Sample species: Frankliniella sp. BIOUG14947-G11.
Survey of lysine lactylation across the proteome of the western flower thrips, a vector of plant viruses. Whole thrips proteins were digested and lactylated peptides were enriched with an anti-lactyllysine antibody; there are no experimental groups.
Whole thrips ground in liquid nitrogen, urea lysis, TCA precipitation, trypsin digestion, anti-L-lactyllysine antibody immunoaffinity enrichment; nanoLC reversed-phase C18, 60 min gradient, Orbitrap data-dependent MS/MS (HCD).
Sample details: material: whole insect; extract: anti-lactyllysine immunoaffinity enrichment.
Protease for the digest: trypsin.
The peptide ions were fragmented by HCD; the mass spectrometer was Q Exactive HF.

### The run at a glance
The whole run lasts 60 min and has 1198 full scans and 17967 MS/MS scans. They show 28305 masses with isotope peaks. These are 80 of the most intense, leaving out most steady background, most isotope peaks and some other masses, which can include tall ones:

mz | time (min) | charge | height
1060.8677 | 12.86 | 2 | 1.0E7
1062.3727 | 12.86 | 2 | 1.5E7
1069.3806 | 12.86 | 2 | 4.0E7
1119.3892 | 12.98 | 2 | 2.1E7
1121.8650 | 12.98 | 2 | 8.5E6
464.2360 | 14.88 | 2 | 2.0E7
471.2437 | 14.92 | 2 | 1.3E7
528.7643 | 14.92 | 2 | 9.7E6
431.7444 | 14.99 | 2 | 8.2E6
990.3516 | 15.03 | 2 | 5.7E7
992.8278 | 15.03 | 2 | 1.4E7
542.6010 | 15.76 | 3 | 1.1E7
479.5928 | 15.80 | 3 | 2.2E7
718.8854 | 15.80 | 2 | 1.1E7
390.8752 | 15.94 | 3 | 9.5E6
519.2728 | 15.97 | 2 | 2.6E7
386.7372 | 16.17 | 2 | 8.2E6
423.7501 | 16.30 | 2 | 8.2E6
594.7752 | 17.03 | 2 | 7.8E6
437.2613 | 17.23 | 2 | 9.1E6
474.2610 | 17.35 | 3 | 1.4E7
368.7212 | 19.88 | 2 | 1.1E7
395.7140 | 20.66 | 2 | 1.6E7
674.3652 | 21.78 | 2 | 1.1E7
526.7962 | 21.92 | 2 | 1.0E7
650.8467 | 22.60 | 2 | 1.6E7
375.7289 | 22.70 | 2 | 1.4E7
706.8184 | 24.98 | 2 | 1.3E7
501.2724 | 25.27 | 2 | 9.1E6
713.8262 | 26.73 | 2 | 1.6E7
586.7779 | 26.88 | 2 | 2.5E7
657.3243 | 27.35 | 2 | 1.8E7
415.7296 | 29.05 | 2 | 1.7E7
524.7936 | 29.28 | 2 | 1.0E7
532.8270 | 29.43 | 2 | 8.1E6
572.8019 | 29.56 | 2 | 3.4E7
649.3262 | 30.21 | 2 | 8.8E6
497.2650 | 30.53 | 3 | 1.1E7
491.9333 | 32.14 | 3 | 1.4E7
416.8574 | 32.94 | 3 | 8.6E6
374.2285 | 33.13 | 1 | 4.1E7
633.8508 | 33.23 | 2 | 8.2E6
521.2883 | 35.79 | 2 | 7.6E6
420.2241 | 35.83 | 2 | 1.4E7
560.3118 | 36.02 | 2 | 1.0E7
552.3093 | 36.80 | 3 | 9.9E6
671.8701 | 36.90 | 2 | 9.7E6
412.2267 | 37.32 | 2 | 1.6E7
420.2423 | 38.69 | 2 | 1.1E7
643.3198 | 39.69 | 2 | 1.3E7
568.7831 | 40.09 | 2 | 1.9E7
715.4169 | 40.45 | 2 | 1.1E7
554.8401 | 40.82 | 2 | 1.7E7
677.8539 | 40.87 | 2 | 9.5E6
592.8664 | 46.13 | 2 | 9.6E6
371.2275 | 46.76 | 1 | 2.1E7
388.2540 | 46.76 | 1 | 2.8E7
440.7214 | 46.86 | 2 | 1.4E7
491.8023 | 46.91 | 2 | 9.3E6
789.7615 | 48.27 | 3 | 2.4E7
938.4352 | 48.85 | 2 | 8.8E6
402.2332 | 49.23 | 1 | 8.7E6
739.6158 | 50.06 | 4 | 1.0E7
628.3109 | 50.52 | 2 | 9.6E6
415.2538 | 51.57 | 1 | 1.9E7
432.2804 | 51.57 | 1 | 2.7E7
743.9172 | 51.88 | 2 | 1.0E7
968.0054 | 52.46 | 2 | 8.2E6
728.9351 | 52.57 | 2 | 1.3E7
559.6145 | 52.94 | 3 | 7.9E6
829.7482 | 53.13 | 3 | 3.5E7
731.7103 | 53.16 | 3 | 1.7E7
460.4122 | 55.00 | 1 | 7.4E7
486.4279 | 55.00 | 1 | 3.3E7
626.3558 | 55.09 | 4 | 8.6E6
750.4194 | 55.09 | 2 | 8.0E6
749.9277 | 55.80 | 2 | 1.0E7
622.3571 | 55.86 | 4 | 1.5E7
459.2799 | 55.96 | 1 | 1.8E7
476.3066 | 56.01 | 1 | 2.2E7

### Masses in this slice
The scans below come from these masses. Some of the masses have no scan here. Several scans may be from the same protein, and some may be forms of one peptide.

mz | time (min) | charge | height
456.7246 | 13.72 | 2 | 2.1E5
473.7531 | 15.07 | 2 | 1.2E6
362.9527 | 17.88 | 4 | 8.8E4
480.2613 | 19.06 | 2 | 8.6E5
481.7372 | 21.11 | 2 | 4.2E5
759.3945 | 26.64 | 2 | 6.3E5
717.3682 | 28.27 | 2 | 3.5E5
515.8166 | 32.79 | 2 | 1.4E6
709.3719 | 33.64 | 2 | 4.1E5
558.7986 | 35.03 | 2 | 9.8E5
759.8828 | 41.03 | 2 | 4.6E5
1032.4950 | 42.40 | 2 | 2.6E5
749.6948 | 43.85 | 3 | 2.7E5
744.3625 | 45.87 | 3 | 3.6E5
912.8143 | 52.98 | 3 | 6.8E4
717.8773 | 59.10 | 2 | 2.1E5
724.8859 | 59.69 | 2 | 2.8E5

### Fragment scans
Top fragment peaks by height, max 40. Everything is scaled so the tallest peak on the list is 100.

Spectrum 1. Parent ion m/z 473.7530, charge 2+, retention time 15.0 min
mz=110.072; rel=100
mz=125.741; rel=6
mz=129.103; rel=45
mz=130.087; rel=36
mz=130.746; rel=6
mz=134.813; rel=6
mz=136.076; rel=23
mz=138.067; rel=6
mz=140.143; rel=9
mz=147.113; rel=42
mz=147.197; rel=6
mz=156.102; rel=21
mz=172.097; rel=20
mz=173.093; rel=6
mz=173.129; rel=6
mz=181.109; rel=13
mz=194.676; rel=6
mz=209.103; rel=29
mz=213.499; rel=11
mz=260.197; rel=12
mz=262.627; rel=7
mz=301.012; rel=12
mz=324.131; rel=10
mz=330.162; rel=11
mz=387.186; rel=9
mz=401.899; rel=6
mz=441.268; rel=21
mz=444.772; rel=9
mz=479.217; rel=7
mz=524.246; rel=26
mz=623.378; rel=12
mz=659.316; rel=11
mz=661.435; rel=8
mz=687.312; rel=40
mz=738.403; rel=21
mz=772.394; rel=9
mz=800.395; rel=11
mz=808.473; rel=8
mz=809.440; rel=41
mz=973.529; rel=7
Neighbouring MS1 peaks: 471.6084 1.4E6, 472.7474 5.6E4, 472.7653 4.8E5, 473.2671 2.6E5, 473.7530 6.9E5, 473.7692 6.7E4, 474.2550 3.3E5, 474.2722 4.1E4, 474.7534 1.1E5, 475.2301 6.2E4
Explained peaks:
110.072  immonium H
129.103  y1-H2O
130.087  y1-NH3
136.076  immonium Y
147.113  y1
181.109  a2
209.103  b2
260.197  y2
262.627  b4++
324.131  b3
387.186  int(ADK(lac))
479.217  int(DK(lac)Y)
524.246  b4
623.378  y4
659.316  a5
687.312  b5
738.403  y5
772.394  a6
800.395  b6
809.440  y6
Best hit: HADK(lac)YLK
Probability correct: 0.90
Protein: Paramyosin, short form (LOC113216901, A0A9C6X384, Frankliniella occidentalis)

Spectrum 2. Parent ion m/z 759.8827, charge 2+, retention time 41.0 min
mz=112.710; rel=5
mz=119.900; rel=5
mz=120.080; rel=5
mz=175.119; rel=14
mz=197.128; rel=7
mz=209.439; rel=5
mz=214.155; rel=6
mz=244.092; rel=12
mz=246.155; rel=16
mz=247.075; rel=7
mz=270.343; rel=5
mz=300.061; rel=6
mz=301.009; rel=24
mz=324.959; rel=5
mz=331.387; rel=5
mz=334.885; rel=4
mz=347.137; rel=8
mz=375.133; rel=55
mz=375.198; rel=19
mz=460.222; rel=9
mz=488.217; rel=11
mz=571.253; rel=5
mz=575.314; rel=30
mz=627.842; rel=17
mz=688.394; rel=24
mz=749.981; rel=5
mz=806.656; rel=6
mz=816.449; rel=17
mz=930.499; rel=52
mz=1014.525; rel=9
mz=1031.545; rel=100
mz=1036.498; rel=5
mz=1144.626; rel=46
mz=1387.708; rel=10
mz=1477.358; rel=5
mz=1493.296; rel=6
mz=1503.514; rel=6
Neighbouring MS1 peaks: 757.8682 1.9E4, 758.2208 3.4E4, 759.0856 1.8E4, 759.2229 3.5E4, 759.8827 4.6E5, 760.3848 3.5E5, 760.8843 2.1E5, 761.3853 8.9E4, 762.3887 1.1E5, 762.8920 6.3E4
Explained peaks:
175.119  y1
244.092  int(DQ)
246.155  y2
247.075  b2
347.137  a3
375.133  b3
375.198  y3
460.222  a4
488.217  b4
571.253  b5-H2O
575.314  y4
627.842  y10-H2O++
688.394  y5
816.449  y6
930.499  y7
1014.525  y8-NH3
1031.545  y8
1144.626  y9
1387.708  y11
Best hit: MDQLTNQLK(lac)EAR
Probability correct: 0.90
Protein: Tropomyosin-1 (LOC113209557, A0A6J1SWT5, Frankliniella occidentalis)

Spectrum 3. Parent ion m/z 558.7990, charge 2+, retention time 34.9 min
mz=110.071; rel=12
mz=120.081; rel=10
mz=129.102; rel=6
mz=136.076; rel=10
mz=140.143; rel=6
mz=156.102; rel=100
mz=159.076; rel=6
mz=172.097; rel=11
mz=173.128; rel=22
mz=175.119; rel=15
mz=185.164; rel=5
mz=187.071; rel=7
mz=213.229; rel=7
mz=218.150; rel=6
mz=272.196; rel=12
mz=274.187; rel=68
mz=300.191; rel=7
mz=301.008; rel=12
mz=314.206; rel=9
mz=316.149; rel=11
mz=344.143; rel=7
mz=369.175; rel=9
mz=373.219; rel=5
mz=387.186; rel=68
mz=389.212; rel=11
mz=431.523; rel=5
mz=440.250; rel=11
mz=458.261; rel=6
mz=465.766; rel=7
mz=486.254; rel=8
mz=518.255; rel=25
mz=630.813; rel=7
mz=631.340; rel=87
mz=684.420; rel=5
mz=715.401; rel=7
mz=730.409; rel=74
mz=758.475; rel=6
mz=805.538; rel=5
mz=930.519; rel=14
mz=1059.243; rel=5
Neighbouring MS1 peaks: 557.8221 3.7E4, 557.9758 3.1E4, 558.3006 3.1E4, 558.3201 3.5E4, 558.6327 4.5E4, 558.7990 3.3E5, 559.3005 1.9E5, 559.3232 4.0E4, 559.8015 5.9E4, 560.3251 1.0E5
Explained peaks:
159.076  a2
175.119  y1
187.071  b2
272.196  int(K(lac)V-CO)
274.187  y2
300.191  int(K(lac)V)
316.149  int(DK(lac))
344.143  int(EDV)
369.175  b3-H2O
387.186  b3
389.212  y3
458.261  a4
465.766  y7++
486.254  b4
518.255  y4
631.340  y5
730.409  y6
930.519  y7
Best hit: ADK(lac)VLEDVR
Probability correct: 0.90
Protein: Tropomyosin-1 (LOC113209557, A0A6J1SWT5, Frankliniella occidentalis)

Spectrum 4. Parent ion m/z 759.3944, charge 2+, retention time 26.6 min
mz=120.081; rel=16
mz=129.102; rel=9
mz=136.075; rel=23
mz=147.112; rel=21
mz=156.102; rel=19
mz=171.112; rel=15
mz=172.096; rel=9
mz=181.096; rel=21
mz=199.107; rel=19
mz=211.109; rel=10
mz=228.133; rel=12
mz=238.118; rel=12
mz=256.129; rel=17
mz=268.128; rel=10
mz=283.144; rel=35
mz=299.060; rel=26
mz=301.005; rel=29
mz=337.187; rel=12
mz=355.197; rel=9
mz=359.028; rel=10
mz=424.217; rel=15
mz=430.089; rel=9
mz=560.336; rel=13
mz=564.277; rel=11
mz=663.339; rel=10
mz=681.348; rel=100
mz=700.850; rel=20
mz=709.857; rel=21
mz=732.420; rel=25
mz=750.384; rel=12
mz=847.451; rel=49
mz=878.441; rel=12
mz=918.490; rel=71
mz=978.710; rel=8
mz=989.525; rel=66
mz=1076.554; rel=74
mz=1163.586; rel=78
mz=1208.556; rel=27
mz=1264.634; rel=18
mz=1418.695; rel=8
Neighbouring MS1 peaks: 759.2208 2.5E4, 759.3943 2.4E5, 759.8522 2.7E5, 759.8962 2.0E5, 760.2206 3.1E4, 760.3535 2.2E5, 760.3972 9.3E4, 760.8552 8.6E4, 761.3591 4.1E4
Explained peaks:
129.102  a2
147.112  y1
171.112  int(PT-CO)
181.096  int(PT-H2O)
199.107  int(PT)
238.118  int(GPT-H2O)
256.129  int(GPT)
337.187  b4-H2O
355.197  b4
424.217  b5-H2O
560.336  y4
681.348  y13++
700.850  y14-H2O++
709.857  y14++
732.420  y6
750.384  precursor-H2O++
847.451  y7
918.490  y8
989.525  y9
1076.554  y10
1163.586  y11
1264.634  y12
1418.695  y14
Best hit: VGPTSSAADTANK(lac)VK
Probability correct: 0.90
Protein: Ras-related protein Rab-1A (LOC113215643, A0A6J1TCU7, Frankliniella occidentalis)

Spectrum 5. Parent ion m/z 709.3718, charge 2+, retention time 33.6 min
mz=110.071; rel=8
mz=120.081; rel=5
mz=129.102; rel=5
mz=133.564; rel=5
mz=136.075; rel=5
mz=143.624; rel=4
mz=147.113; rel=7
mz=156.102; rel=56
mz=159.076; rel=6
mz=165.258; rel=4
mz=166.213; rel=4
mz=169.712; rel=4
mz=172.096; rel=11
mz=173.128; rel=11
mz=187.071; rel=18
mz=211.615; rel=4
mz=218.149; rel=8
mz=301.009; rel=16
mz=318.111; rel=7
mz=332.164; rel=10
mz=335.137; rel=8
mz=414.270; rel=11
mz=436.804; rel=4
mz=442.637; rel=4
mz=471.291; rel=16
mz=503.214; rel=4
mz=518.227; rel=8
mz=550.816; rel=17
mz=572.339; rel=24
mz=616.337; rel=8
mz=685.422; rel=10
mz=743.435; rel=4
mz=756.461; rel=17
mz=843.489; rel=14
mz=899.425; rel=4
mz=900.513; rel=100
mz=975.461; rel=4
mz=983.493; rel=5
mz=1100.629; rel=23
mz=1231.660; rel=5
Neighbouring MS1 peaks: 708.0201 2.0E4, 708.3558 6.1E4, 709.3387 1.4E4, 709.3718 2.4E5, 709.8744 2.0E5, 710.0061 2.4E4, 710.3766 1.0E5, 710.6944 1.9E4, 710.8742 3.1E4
Explained peaks:
129.102  y1-H2O
147.113  y1
159.076  a2
187.071  b2
218.149  y2
318.111  b3
332.164  int(MK(lac))
414.270  y4
471.291  y5
518.227  b4
550.816  y11++
572.339  y6
616.337  y12++
685.422  y7
756.461  y8
843.489  y9
900.513  y10
1100.629  y11
1231.660  y12
Best hit: GEMK(lac)GSAITGPVAK
Probability correct: 0.90
Protein: Large ribosomal subunit protein uL14 (LOC113208753, A0A6J1ST61, Frankliniella occidentalis)

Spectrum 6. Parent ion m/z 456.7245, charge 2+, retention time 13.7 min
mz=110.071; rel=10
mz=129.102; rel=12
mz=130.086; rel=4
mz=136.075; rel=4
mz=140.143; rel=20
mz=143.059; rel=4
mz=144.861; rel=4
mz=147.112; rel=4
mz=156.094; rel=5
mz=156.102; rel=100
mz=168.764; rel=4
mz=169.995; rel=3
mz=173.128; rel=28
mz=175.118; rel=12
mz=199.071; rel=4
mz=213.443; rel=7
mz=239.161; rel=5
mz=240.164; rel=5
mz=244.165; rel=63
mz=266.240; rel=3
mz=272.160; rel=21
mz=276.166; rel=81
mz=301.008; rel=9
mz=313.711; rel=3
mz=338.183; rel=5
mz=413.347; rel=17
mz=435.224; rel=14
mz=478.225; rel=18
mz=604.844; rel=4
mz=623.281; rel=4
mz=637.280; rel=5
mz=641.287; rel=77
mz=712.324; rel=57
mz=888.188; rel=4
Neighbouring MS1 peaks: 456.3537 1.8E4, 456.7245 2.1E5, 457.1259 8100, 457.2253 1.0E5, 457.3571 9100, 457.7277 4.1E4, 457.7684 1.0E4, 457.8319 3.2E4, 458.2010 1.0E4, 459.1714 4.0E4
Explained peaks:
136.075  immonium Y
173.128  a1
175.118  y1
244.165  a2
272.160  b2
276.166  y2
435.224  b3
478.225  y4
623.281  y5-H2O
637.280  b5
641.287  y5
712.324  y6
Best hit: K(lac)AYSDTR
Probability correct: 0.90
Protein: Paramyosin, short form (LOC113216901, A0A9C6X384, Frankliniella occidentalis)

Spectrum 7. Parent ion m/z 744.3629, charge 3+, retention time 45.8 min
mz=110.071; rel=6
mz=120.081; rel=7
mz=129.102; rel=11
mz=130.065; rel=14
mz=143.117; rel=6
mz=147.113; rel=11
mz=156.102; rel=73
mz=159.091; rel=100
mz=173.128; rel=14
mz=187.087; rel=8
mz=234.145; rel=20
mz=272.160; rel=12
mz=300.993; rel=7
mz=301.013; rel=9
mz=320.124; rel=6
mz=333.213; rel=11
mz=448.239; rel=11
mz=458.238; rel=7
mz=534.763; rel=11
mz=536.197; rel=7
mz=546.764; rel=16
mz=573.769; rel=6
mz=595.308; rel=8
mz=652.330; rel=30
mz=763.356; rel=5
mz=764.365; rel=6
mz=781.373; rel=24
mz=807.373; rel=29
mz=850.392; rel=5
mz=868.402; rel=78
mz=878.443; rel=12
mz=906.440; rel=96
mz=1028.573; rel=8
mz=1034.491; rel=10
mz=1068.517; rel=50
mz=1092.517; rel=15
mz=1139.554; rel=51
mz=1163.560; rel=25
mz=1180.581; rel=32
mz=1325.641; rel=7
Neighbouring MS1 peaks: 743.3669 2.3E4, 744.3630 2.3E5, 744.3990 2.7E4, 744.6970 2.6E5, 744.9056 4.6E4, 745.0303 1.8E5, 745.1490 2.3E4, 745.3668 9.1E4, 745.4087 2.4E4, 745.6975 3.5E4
Explained peaks:
110.071  immonium H
120.081  immonium F
129.102  y1-H2O
147.113  y1
159.091  immonium W
234.145  y2
272.160  int(AK(lac))
320.124  int(GFD)
333.213  y3
448.239  y4
458.238  int(WAK(lac))
534.763  y9++
546.764  b11++
573.769  b12-NH3++
595.308  y5
652.330  y6
763.356  y7-H2O
781.373  y7
807.373  b9
850.392  y8-H2O
868.402  y8
878.443  a10
906.440  b10
1068.517  y9
1092.517  b11
1139.554  y10
1163.560  b12
1325.641  y11
Best hit: AAIAGHDGNVWAK(lac)SEGFDVSK
Probability correct: 0.90
Protein: Profilin (LOC113204741, A0A6J1SAS9, Frankliniella occidentalis)

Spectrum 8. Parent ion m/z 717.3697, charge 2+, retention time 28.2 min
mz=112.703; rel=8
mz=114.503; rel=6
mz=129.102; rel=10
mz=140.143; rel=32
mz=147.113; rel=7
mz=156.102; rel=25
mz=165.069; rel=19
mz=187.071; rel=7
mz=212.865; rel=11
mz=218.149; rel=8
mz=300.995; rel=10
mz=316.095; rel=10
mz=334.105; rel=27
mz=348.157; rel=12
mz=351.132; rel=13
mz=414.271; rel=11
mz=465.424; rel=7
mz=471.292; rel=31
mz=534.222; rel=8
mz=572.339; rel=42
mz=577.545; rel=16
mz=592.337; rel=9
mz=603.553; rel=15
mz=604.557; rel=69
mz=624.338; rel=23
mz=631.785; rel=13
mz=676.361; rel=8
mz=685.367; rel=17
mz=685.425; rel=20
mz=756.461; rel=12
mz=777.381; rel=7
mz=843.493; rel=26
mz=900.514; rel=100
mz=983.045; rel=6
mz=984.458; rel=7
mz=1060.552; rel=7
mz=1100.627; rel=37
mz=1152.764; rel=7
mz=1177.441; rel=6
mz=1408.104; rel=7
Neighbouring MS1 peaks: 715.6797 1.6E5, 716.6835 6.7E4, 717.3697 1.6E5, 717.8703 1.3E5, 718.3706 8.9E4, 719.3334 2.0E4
Compared with scan 5, the neutral mass is about 16.00 Da heavier. Recurring here: that scan's y4, y5, y6, y7, y8, y9, y10 and y11. Shifted by that mass, divided by the ion's charge: that scan's b3 to 334.105, b4 to 534.222, y12++ to 624.338.
Explained peaks:
129.102  y1-H2O
147.113  y1
187.071  b2
218.149  y2
316.095  b3-H2O
334.105  b3
348.157  int(M(ox)K(lac))
414.271  y4
471.292  y5
534.222  b4
572.339  y6
592.337  y12-CH4SO++
624.338  y12++
685.367  precursor-CH4SO++
685.425  y7
756.461  y8
843.493  y9
900.514  y10
1100.627  y11
Best hit: GEM(ox)K(lac)GSAITGPVAK
Probability correct: 0.90
Protein: Large ribosomal subunit protein uL14 (LOC113208753, A0A6J1ST61, Frankliniella occidentalis)

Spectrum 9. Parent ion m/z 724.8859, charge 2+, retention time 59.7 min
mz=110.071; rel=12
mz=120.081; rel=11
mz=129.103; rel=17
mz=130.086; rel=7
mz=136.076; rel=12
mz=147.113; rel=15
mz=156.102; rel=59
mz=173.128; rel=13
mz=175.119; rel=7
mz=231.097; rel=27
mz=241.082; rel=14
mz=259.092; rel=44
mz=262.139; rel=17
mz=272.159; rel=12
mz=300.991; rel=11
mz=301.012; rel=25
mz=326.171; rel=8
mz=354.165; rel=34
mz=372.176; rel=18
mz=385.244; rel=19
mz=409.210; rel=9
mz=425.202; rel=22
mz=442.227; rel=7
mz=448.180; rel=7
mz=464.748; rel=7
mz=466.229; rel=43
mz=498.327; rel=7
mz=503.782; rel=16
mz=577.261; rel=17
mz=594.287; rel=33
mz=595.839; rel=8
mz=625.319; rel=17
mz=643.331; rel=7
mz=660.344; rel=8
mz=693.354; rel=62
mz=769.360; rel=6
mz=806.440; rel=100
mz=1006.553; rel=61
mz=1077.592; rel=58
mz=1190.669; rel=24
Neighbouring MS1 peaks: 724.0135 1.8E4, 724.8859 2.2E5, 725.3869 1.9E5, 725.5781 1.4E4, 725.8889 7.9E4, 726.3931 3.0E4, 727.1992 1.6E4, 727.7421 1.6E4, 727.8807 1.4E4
Explained peaks:
120.081  immonium F
129.103  y1-H2O
130.086  y1-NH3
147.113  y1
231.097  a2
241.082  b2-H2O
259.092  b2
262.139  y2
272.159  int(AK(lac))
354.165  b3-H2O
372.176  b3
385.244  int(LAK(lac))
409.210  y3
425.202  b4-H2O
448.180  int(QGFD)
466.229  y4
498.327  int(LAK(lac)L)
503.782  y8++
577.261  y5-NH3
594.287  y5
595.839  y10++
625.319  b5-H2O
643.331  b5
693.354  y6
806.440  y7
1006.553  y8
1077.592  y9
1190.669  y10
Best hit: EELAK(lac)LVQGFDK
Probability correct: 0.90
Protein: Profilin (LOC113204741, A0A6J1SAS9, Frankliniella occidentalis)

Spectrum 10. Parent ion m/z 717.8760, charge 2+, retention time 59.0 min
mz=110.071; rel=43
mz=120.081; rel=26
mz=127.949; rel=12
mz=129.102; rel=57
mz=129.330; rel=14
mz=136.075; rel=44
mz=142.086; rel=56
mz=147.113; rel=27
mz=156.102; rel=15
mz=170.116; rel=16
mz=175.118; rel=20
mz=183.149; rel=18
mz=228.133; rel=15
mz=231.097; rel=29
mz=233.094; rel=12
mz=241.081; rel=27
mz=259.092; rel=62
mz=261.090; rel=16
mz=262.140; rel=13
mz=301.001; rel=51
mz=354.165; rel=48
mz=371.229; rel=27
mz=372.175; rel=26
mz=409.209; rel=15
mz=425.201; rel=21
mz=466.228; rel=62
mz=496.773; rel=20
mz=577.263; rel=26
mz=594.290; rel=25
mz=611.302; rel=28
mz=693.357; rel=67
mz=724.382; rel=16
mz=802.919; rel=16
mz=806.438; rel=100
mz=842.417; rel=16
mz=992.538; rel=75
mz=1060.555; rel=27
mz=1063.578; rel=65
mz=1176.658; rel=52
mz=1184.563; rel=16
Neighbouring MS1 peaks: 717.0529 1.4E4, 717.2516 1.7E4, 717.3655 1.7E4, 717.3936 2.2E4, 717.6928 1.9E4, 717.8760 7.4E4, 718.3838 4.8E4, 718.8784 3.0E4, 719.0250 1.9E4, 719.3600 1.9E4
Against scan 9, this peptide measures about 14.02 Da lighter. The peaks in common include that scan's b3, y1, y2, y3, y4, y5, y6 and y7. Shifted by that mass, divided by the ion's charge: that scan's y8 to 992.538, y8++ to 496.773, y9 to 1063.578, y10 to 1176.658.
Explained peaks:
120.081  immonium F
129.102  y1-H2O
147.113  y1
228.133  int(VQ)
231.097  a2
241.081  b2-H2O
259.092  b2
262.140  y2
354.165  b3-H2O
371.229  int(LAK(cm))
372.175  b3
409.209  y3
425.201  b4-H2O
466.228  y4
496.773  y8++
577.263  y5-NH3
594.290  y5
611.302  b5-H2O
693.357  y6
724.382  b6-H2O
806.438  y7
992.538  y8
1063.578  y9
1176.658  y10
Best hit: EELAK(cm)LVQGFDK
Probability correct: 0.75
Other candidates: something unlisted (prob. 0.25)
Protein: Profilin (LOC113204741, A0A6J1SAS9, Frankliniella occidentalis), if the peptide is right

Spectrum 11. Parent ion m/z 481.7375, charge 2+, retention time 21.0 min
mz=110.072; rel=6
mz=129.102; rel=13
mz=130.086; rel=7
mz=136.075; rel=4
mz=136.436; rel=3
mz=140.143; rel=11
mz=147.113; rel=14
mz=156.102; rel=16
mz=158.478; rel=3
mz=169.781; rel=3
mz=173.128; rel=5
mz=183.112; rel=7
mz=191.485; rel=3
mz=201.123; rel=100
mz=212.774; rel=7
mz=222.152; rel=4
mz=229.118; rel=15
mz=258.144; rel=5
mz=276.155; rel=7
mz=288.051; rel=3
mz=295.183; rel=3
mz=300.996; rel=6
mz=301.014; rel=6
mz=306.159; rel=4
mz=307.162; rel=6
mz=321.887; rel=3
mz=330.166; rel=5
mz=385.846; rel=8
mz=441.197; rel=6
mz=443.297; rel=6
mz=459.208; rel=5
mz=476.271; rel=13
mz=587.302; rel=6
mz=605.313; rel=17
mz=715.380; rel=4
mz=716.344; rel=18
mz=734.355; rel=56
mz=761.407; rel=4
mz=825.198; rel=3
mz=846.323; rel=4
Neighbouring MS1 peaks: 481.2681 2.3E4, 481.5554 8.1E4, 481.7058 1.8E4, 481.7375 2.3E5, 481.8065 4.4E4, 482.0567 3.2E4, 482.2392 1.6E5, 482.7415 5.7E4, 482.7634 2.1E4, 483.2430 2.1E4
Explained peaks:
129.102  y1-H2O
130.086  y1-NH3
147.113  y1
201.123  a2
229.118  b2
258.144  y2-H2O
276.155  y2
330.166  a3
441.197  int(EEK(lac)-H2O)
459.208  int(EEK(lac))
476.271  y3
587.302  y4-H2O
605.313  y4
716.344  y5-H2O
734.355  y5
Best hit: DLEEK(lac)EK
Probability correct: 0.90
Protein: Tropomyosin-1 (LOC113209557, A0A6J1SWT5, Frankliniella occidentalis)

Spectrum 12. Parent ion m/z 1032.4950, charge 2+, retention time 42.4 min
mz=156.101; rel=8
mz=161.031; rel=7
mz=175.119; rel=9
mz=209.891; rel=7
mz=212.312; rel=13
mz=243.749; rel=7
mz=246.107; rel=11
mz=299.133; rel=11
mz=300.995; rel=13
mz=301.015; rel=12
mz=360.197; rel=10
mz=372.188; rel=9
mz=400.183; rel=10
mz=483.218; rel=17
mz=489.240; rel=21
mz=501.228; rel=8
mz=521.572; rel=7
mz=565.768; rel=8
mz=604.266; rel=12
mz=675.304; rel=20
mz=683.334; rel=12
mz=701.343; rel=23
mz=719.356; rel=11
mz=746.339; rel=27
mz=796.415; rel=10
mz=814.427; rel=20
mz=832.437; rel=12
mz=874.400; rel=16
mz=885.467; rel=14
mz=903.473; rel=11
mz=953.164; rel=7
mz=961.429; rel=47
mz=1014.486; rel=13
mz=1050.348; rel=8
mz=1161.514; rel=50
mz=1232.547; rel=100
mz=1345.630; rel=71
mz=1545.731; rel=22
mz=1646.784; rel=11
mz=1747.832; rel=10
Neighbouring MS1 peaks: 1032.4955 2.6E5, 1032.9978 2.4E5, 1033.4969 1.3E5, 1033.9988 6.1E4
Explained peaks:
175.119  y1
246.107  b3
299.133  b4-H2O
360.197  y3
400.183  b5-H2O
489.240  y4
501.228  b6-H2O
604.266  y5
675.304  y6
701.343  b7-H2O
719.356  b7
746.339  y7
814.427  b8-H2O
832.437  b8
874.400  y8
885.467  b9-H2O
903.473  b9
961.429  y9
1161.514  y11
1232.547  y12
1345.630  y13
1545.731  y14
1646.784  y15
1747.832  y16
Best hit: SGTATTK(lac)LAEASQAADEANR
Probability correct: 0.90
Protein: Tropomyosin-1 (LOC113209557, A0A6J1SWT5, Frankliniella occidentalis)

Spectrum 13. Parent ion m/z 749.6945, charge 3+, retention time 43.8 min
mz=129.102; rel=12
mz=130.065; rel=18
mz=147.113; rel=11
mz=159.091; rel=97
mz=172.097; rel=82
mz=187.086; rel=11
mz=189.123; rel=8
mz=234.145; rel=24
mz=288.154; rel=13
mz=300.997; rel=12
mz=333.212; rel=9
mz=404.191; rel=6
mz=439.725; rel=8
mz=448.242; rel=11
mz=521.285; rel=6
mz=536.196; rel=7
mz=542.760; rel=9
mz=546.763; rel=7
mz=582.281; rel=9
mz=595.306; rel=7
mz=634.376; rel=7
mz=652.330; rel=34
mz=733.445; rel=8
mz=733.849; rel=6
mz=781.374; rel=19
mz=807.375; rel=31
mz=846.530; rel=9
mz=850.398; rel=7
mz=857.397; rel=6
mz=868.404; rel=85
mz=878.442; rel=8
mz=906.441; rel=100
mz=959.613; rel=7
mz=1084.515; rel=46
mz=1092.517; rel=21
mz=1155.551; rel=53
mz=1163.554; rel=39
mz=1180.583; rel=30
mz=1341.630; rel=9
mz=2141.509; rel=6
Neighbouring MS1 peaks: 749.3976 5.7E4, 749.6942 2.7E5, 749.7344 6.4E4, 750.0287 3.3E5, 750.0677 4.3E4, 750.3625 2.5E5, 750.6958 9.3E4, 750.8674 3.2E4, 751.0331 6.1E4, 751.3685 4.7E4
Explained peaks:
129.102  y1-H2O
147.113  y1
159.091  immonium W
234.145  y2
333.212  y3
404.191  b9++
448.242  y4
521.285  b6
546.763  b11++
582.281  b12++
595.306  y5
652.330  y6
781.374  y7
807.375  b9
850.398  y8-H2O
868.404  y8
878.442  a10
906.441  b10
1092.517  b11
1163.554  b12
Best hit: AAIAGHDGNVWAK(hib)SEGFDVSK picked at isotope +2
Probability correct: 0.90
Protein: Profilin (LOC113204741, A0A6J1SAS9, Frankliniella occidentalis)

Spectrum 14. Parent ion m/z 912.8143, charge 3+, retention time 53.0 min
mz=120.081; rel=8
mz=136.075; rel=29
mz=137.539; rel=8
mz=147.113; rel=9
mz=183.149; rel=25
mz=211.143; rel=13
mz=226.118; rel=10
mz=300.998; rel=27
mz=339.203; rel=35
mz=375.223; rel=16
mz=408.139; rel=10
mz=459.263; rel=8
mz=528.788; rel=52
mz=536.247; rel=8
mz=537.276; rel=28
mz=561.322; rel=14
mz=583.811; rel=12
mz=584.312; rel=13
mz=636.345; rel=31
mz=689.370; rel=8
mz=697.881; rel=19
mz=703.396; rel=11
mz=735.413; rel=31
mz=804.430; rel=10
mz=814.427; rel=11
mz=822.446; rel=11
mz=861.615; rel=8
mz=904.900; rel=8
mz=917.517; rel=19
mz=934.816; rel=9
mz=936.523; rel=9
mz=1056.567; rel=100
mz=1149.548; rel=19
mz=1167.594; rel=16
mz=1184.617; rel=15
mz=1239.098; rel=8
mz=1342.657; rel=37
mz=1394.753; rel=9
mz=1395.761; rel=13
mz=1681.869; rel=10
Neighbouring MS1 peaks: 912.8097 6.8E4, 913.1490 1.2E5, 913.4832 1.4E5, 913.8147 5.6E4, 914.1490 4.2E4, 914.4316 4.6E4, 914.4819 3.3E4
Explained peaks:
136.075  immonium Y
147.113  y1
183.149  int(PI-CO)
211.143  int(PI)
226.118  int(QP)
339.203  int(PIQ)
375.223  y3
408.139  int(YED)
459.263  b9-H2O++
528.788  y10++
537.276  b5
561.322  y5
583.811  y11-H2O++
584.312  y11-H2O++ isotope
636.345  b6
689.370  y13-NH3++
697.881  y13++
703.396  y7
735.413  b7
804.430  b8-H2O
814.427  y8-NH3
822.446  b8
917.517  b9-H2O
1056.567  y10
1167.594  y11-NH3
1184.617  y11
1342.657  b12
1394.753  y13
1395.761  y13 isotope
Best hit: THQAVVVSLYEDPIQPQQAASVVEK
Probability correct: 0.90
Protein: Profilin (LOC113204741, A0A6J1SAS9, Frankliniella occidentalis)

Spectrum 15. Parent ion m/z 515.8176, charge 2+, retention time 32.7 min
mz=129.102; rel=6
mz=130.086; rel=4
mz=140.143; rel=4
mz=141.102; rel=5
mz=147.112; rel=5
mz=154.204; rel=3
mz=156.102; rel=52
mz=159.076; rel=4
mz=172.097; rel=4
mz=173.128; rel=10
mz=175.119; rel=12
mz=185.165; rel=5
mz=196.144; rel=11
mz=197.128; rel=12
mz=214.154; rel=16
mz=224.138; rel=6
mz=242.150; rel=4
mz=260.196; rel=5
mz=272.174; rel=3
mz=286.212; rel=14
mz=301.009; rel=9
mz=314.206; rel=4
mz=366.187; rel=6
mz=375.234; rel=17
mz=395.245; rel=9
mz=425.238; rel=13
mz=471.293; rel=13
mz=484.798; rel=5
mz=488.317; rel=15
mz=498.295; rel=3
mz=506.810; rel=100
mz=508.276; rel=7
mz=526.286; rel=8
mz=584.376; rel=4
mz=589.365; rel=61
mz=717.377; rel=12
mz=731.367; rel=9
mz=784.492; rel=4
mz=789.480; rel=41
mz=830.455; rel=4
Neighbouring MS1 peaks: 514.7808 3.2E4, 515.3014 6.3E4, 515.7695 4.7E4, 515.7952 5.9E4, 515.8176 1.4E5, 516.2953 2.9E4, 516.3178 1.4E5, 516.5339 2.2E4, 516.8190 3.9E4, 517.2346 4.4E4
Explained peaks:
175.119  y1
214.154  a2
224.138  b2-H2O
242.150  b2
286.212  int(IK(lac)-CO)
314.206  int(IK(lac))
375.234  y3
395.245  y6++
425.238  b3-NH3
471.293  y4-NH3
488.317  y4
506.810  precursor-H2O++
526.286  b4-NH3
589.365  y5
789.480  y6
Best hit: QIK(lac)TLTVR
Probability correct: 0.90
Protein: Tropomyosin-1 (LOC113209557, A0A6J1SWT5, Frankliniella occidentalis)

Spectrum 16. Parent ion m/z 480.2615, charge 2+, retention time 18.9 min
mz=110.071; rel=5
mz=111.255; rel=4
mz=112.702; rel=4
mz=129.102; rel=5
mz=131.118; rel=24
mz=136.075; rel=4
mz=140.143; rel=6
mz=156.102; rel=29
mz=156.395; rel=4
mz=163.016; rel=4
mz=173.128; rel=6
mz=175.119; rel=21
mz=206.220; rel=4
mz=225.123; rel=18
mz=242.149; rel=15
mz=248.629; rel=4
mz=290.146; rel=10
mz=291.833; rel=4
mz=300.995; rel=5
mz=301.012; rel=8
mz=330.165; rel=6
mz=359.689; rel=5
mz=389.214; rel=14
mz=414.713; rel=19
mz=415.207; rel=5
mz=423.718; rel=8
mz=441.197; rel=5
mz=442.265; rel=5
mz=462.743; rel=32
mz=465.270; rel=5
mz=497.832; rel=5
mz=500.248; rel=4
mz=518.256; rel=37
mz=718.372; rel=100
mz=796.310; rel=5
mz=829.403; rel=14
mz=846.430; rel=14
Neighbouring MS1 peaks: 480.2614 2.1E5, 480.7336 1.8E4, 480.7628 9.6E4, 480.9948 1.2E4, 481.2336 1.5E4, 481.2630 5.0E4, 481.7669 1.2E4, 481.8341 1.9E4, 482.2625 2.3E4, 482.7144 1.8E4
Explained peaks:
175.119  y1
225.123  b2-NH3
242.149  b2
290.146  y2
330.165  int(K(lac)E)
359.689  y5++
389.214  y3
414.713  y6-H2O++
415.207  y6-NH3++
423.718  y6++
442.265  b3
500.248  y4-H2O
518.256  y4
718.372  y5
829.403  y6-NH3
846.430  y6
Best hit: LQK(lac)EVDR
Probability correct: 0.90
Protein: Tropomyosin-1 (LOC113209557, A0A6J1SWT5, Frankliniella occidentalis)

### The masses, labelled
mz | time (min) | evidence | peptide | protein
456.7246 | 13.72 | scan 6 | K(lac)AYSDTR | Paramyosin, short form (A0A9C6X384)
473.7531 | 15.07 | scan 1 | HADK(lac)YLK | Paramyosin, short form (A0A9C6X384)
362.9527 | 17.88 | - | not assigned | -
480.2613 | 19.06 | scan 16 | LQK(lac)EVDR | Tropomyosin-1 (A0A6J1SWT5)
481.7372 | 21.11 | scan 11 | DLEEK(lac)EK | Tropomyosin-1 (A0A6J1SWT5)
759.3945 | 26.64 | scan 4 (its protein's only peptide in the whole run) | VGPTSSAADTANK(lac)VK | Ras-related protein Rab-1A (A0A6J1TCU7) (rests on one peptide)
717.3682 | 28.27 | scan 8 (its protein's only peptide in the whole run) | GEM(ox)K(lac)GSAITGPVAK | Large ribosomal subunit protein uL14 (A0A6J1ST61) (rests on one peptide)
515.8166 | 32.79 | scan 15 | QIK(lac)TLTVR | Tropomyosin-1 (A0A6J1SWT5)
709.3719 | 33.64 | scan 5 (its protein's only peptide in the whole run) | GEMK(lac)GSAITGPVAK | Large ribosomal subunit protein uL14 (A0A6J1ST61) (rests on one peptide)
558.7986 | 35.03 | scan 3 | ADK(lac)VLEDVR | Tropomyosin-1 (A0A6J1SWT5)
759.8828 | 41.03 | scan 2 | MDQLTNQLK(lac)EAR | Tropomyosin-1 (A0A6J1SWT5)
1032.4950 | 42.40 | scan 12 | SGTATTK(lac)LAEASQAADEANR | Tropomyosin-1 (A0A6J1SWT5)
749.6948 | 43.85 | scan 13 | AAIAGHDGNVWAK(hib)SEGFDVSK picked at isotope +2 | Profilin (A0A6J1SAS9)
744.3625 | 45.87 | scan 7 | AAIAGHDGNVWAK(lac)SEGFDVSK | Profilin (A0A6J1SAS9)
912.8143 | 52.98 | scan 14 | THQAVVVSLYEDPIQPQQAASVVEK | Profilin (A0A6J1SAS9)
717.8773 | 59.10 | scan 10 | EELAK(cm)LVQGFDK (uncertain) | Profilin (A0A6J1SAS9), if the peptide is right
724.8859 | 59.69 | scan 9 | EELAK(lac)LVQGFDK | Profilin (A0A6J1SAS9)

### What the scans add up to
- Scans 1 and 6: 2 peptides of Paramyosin, short form (LOC113216901, A0A9C6X384, Frankliniella occidentalis). These scans cover residues 137-143 and 208-214 of its 312 residues.
- Scans 2, 3, 11, 12, 15 and 16: 6 peptides of Tropomyosin-1 (LOC113209557, A0A6J1SWT5, Frankliniella occidentalis). These scans cover residues 36-44, 70-76, 106-125, 141-152, 224-231 and 249-255 of its 284 residues.
- Scans 7, 9, 13 and 14: 3 peptides of Profilin (LOC113204741, A0A6J1SAS9, Frankliniella occidentalis). These scans cover residues 20-52 and 92-116 of its 126 residues. Scan 10 may belong here too.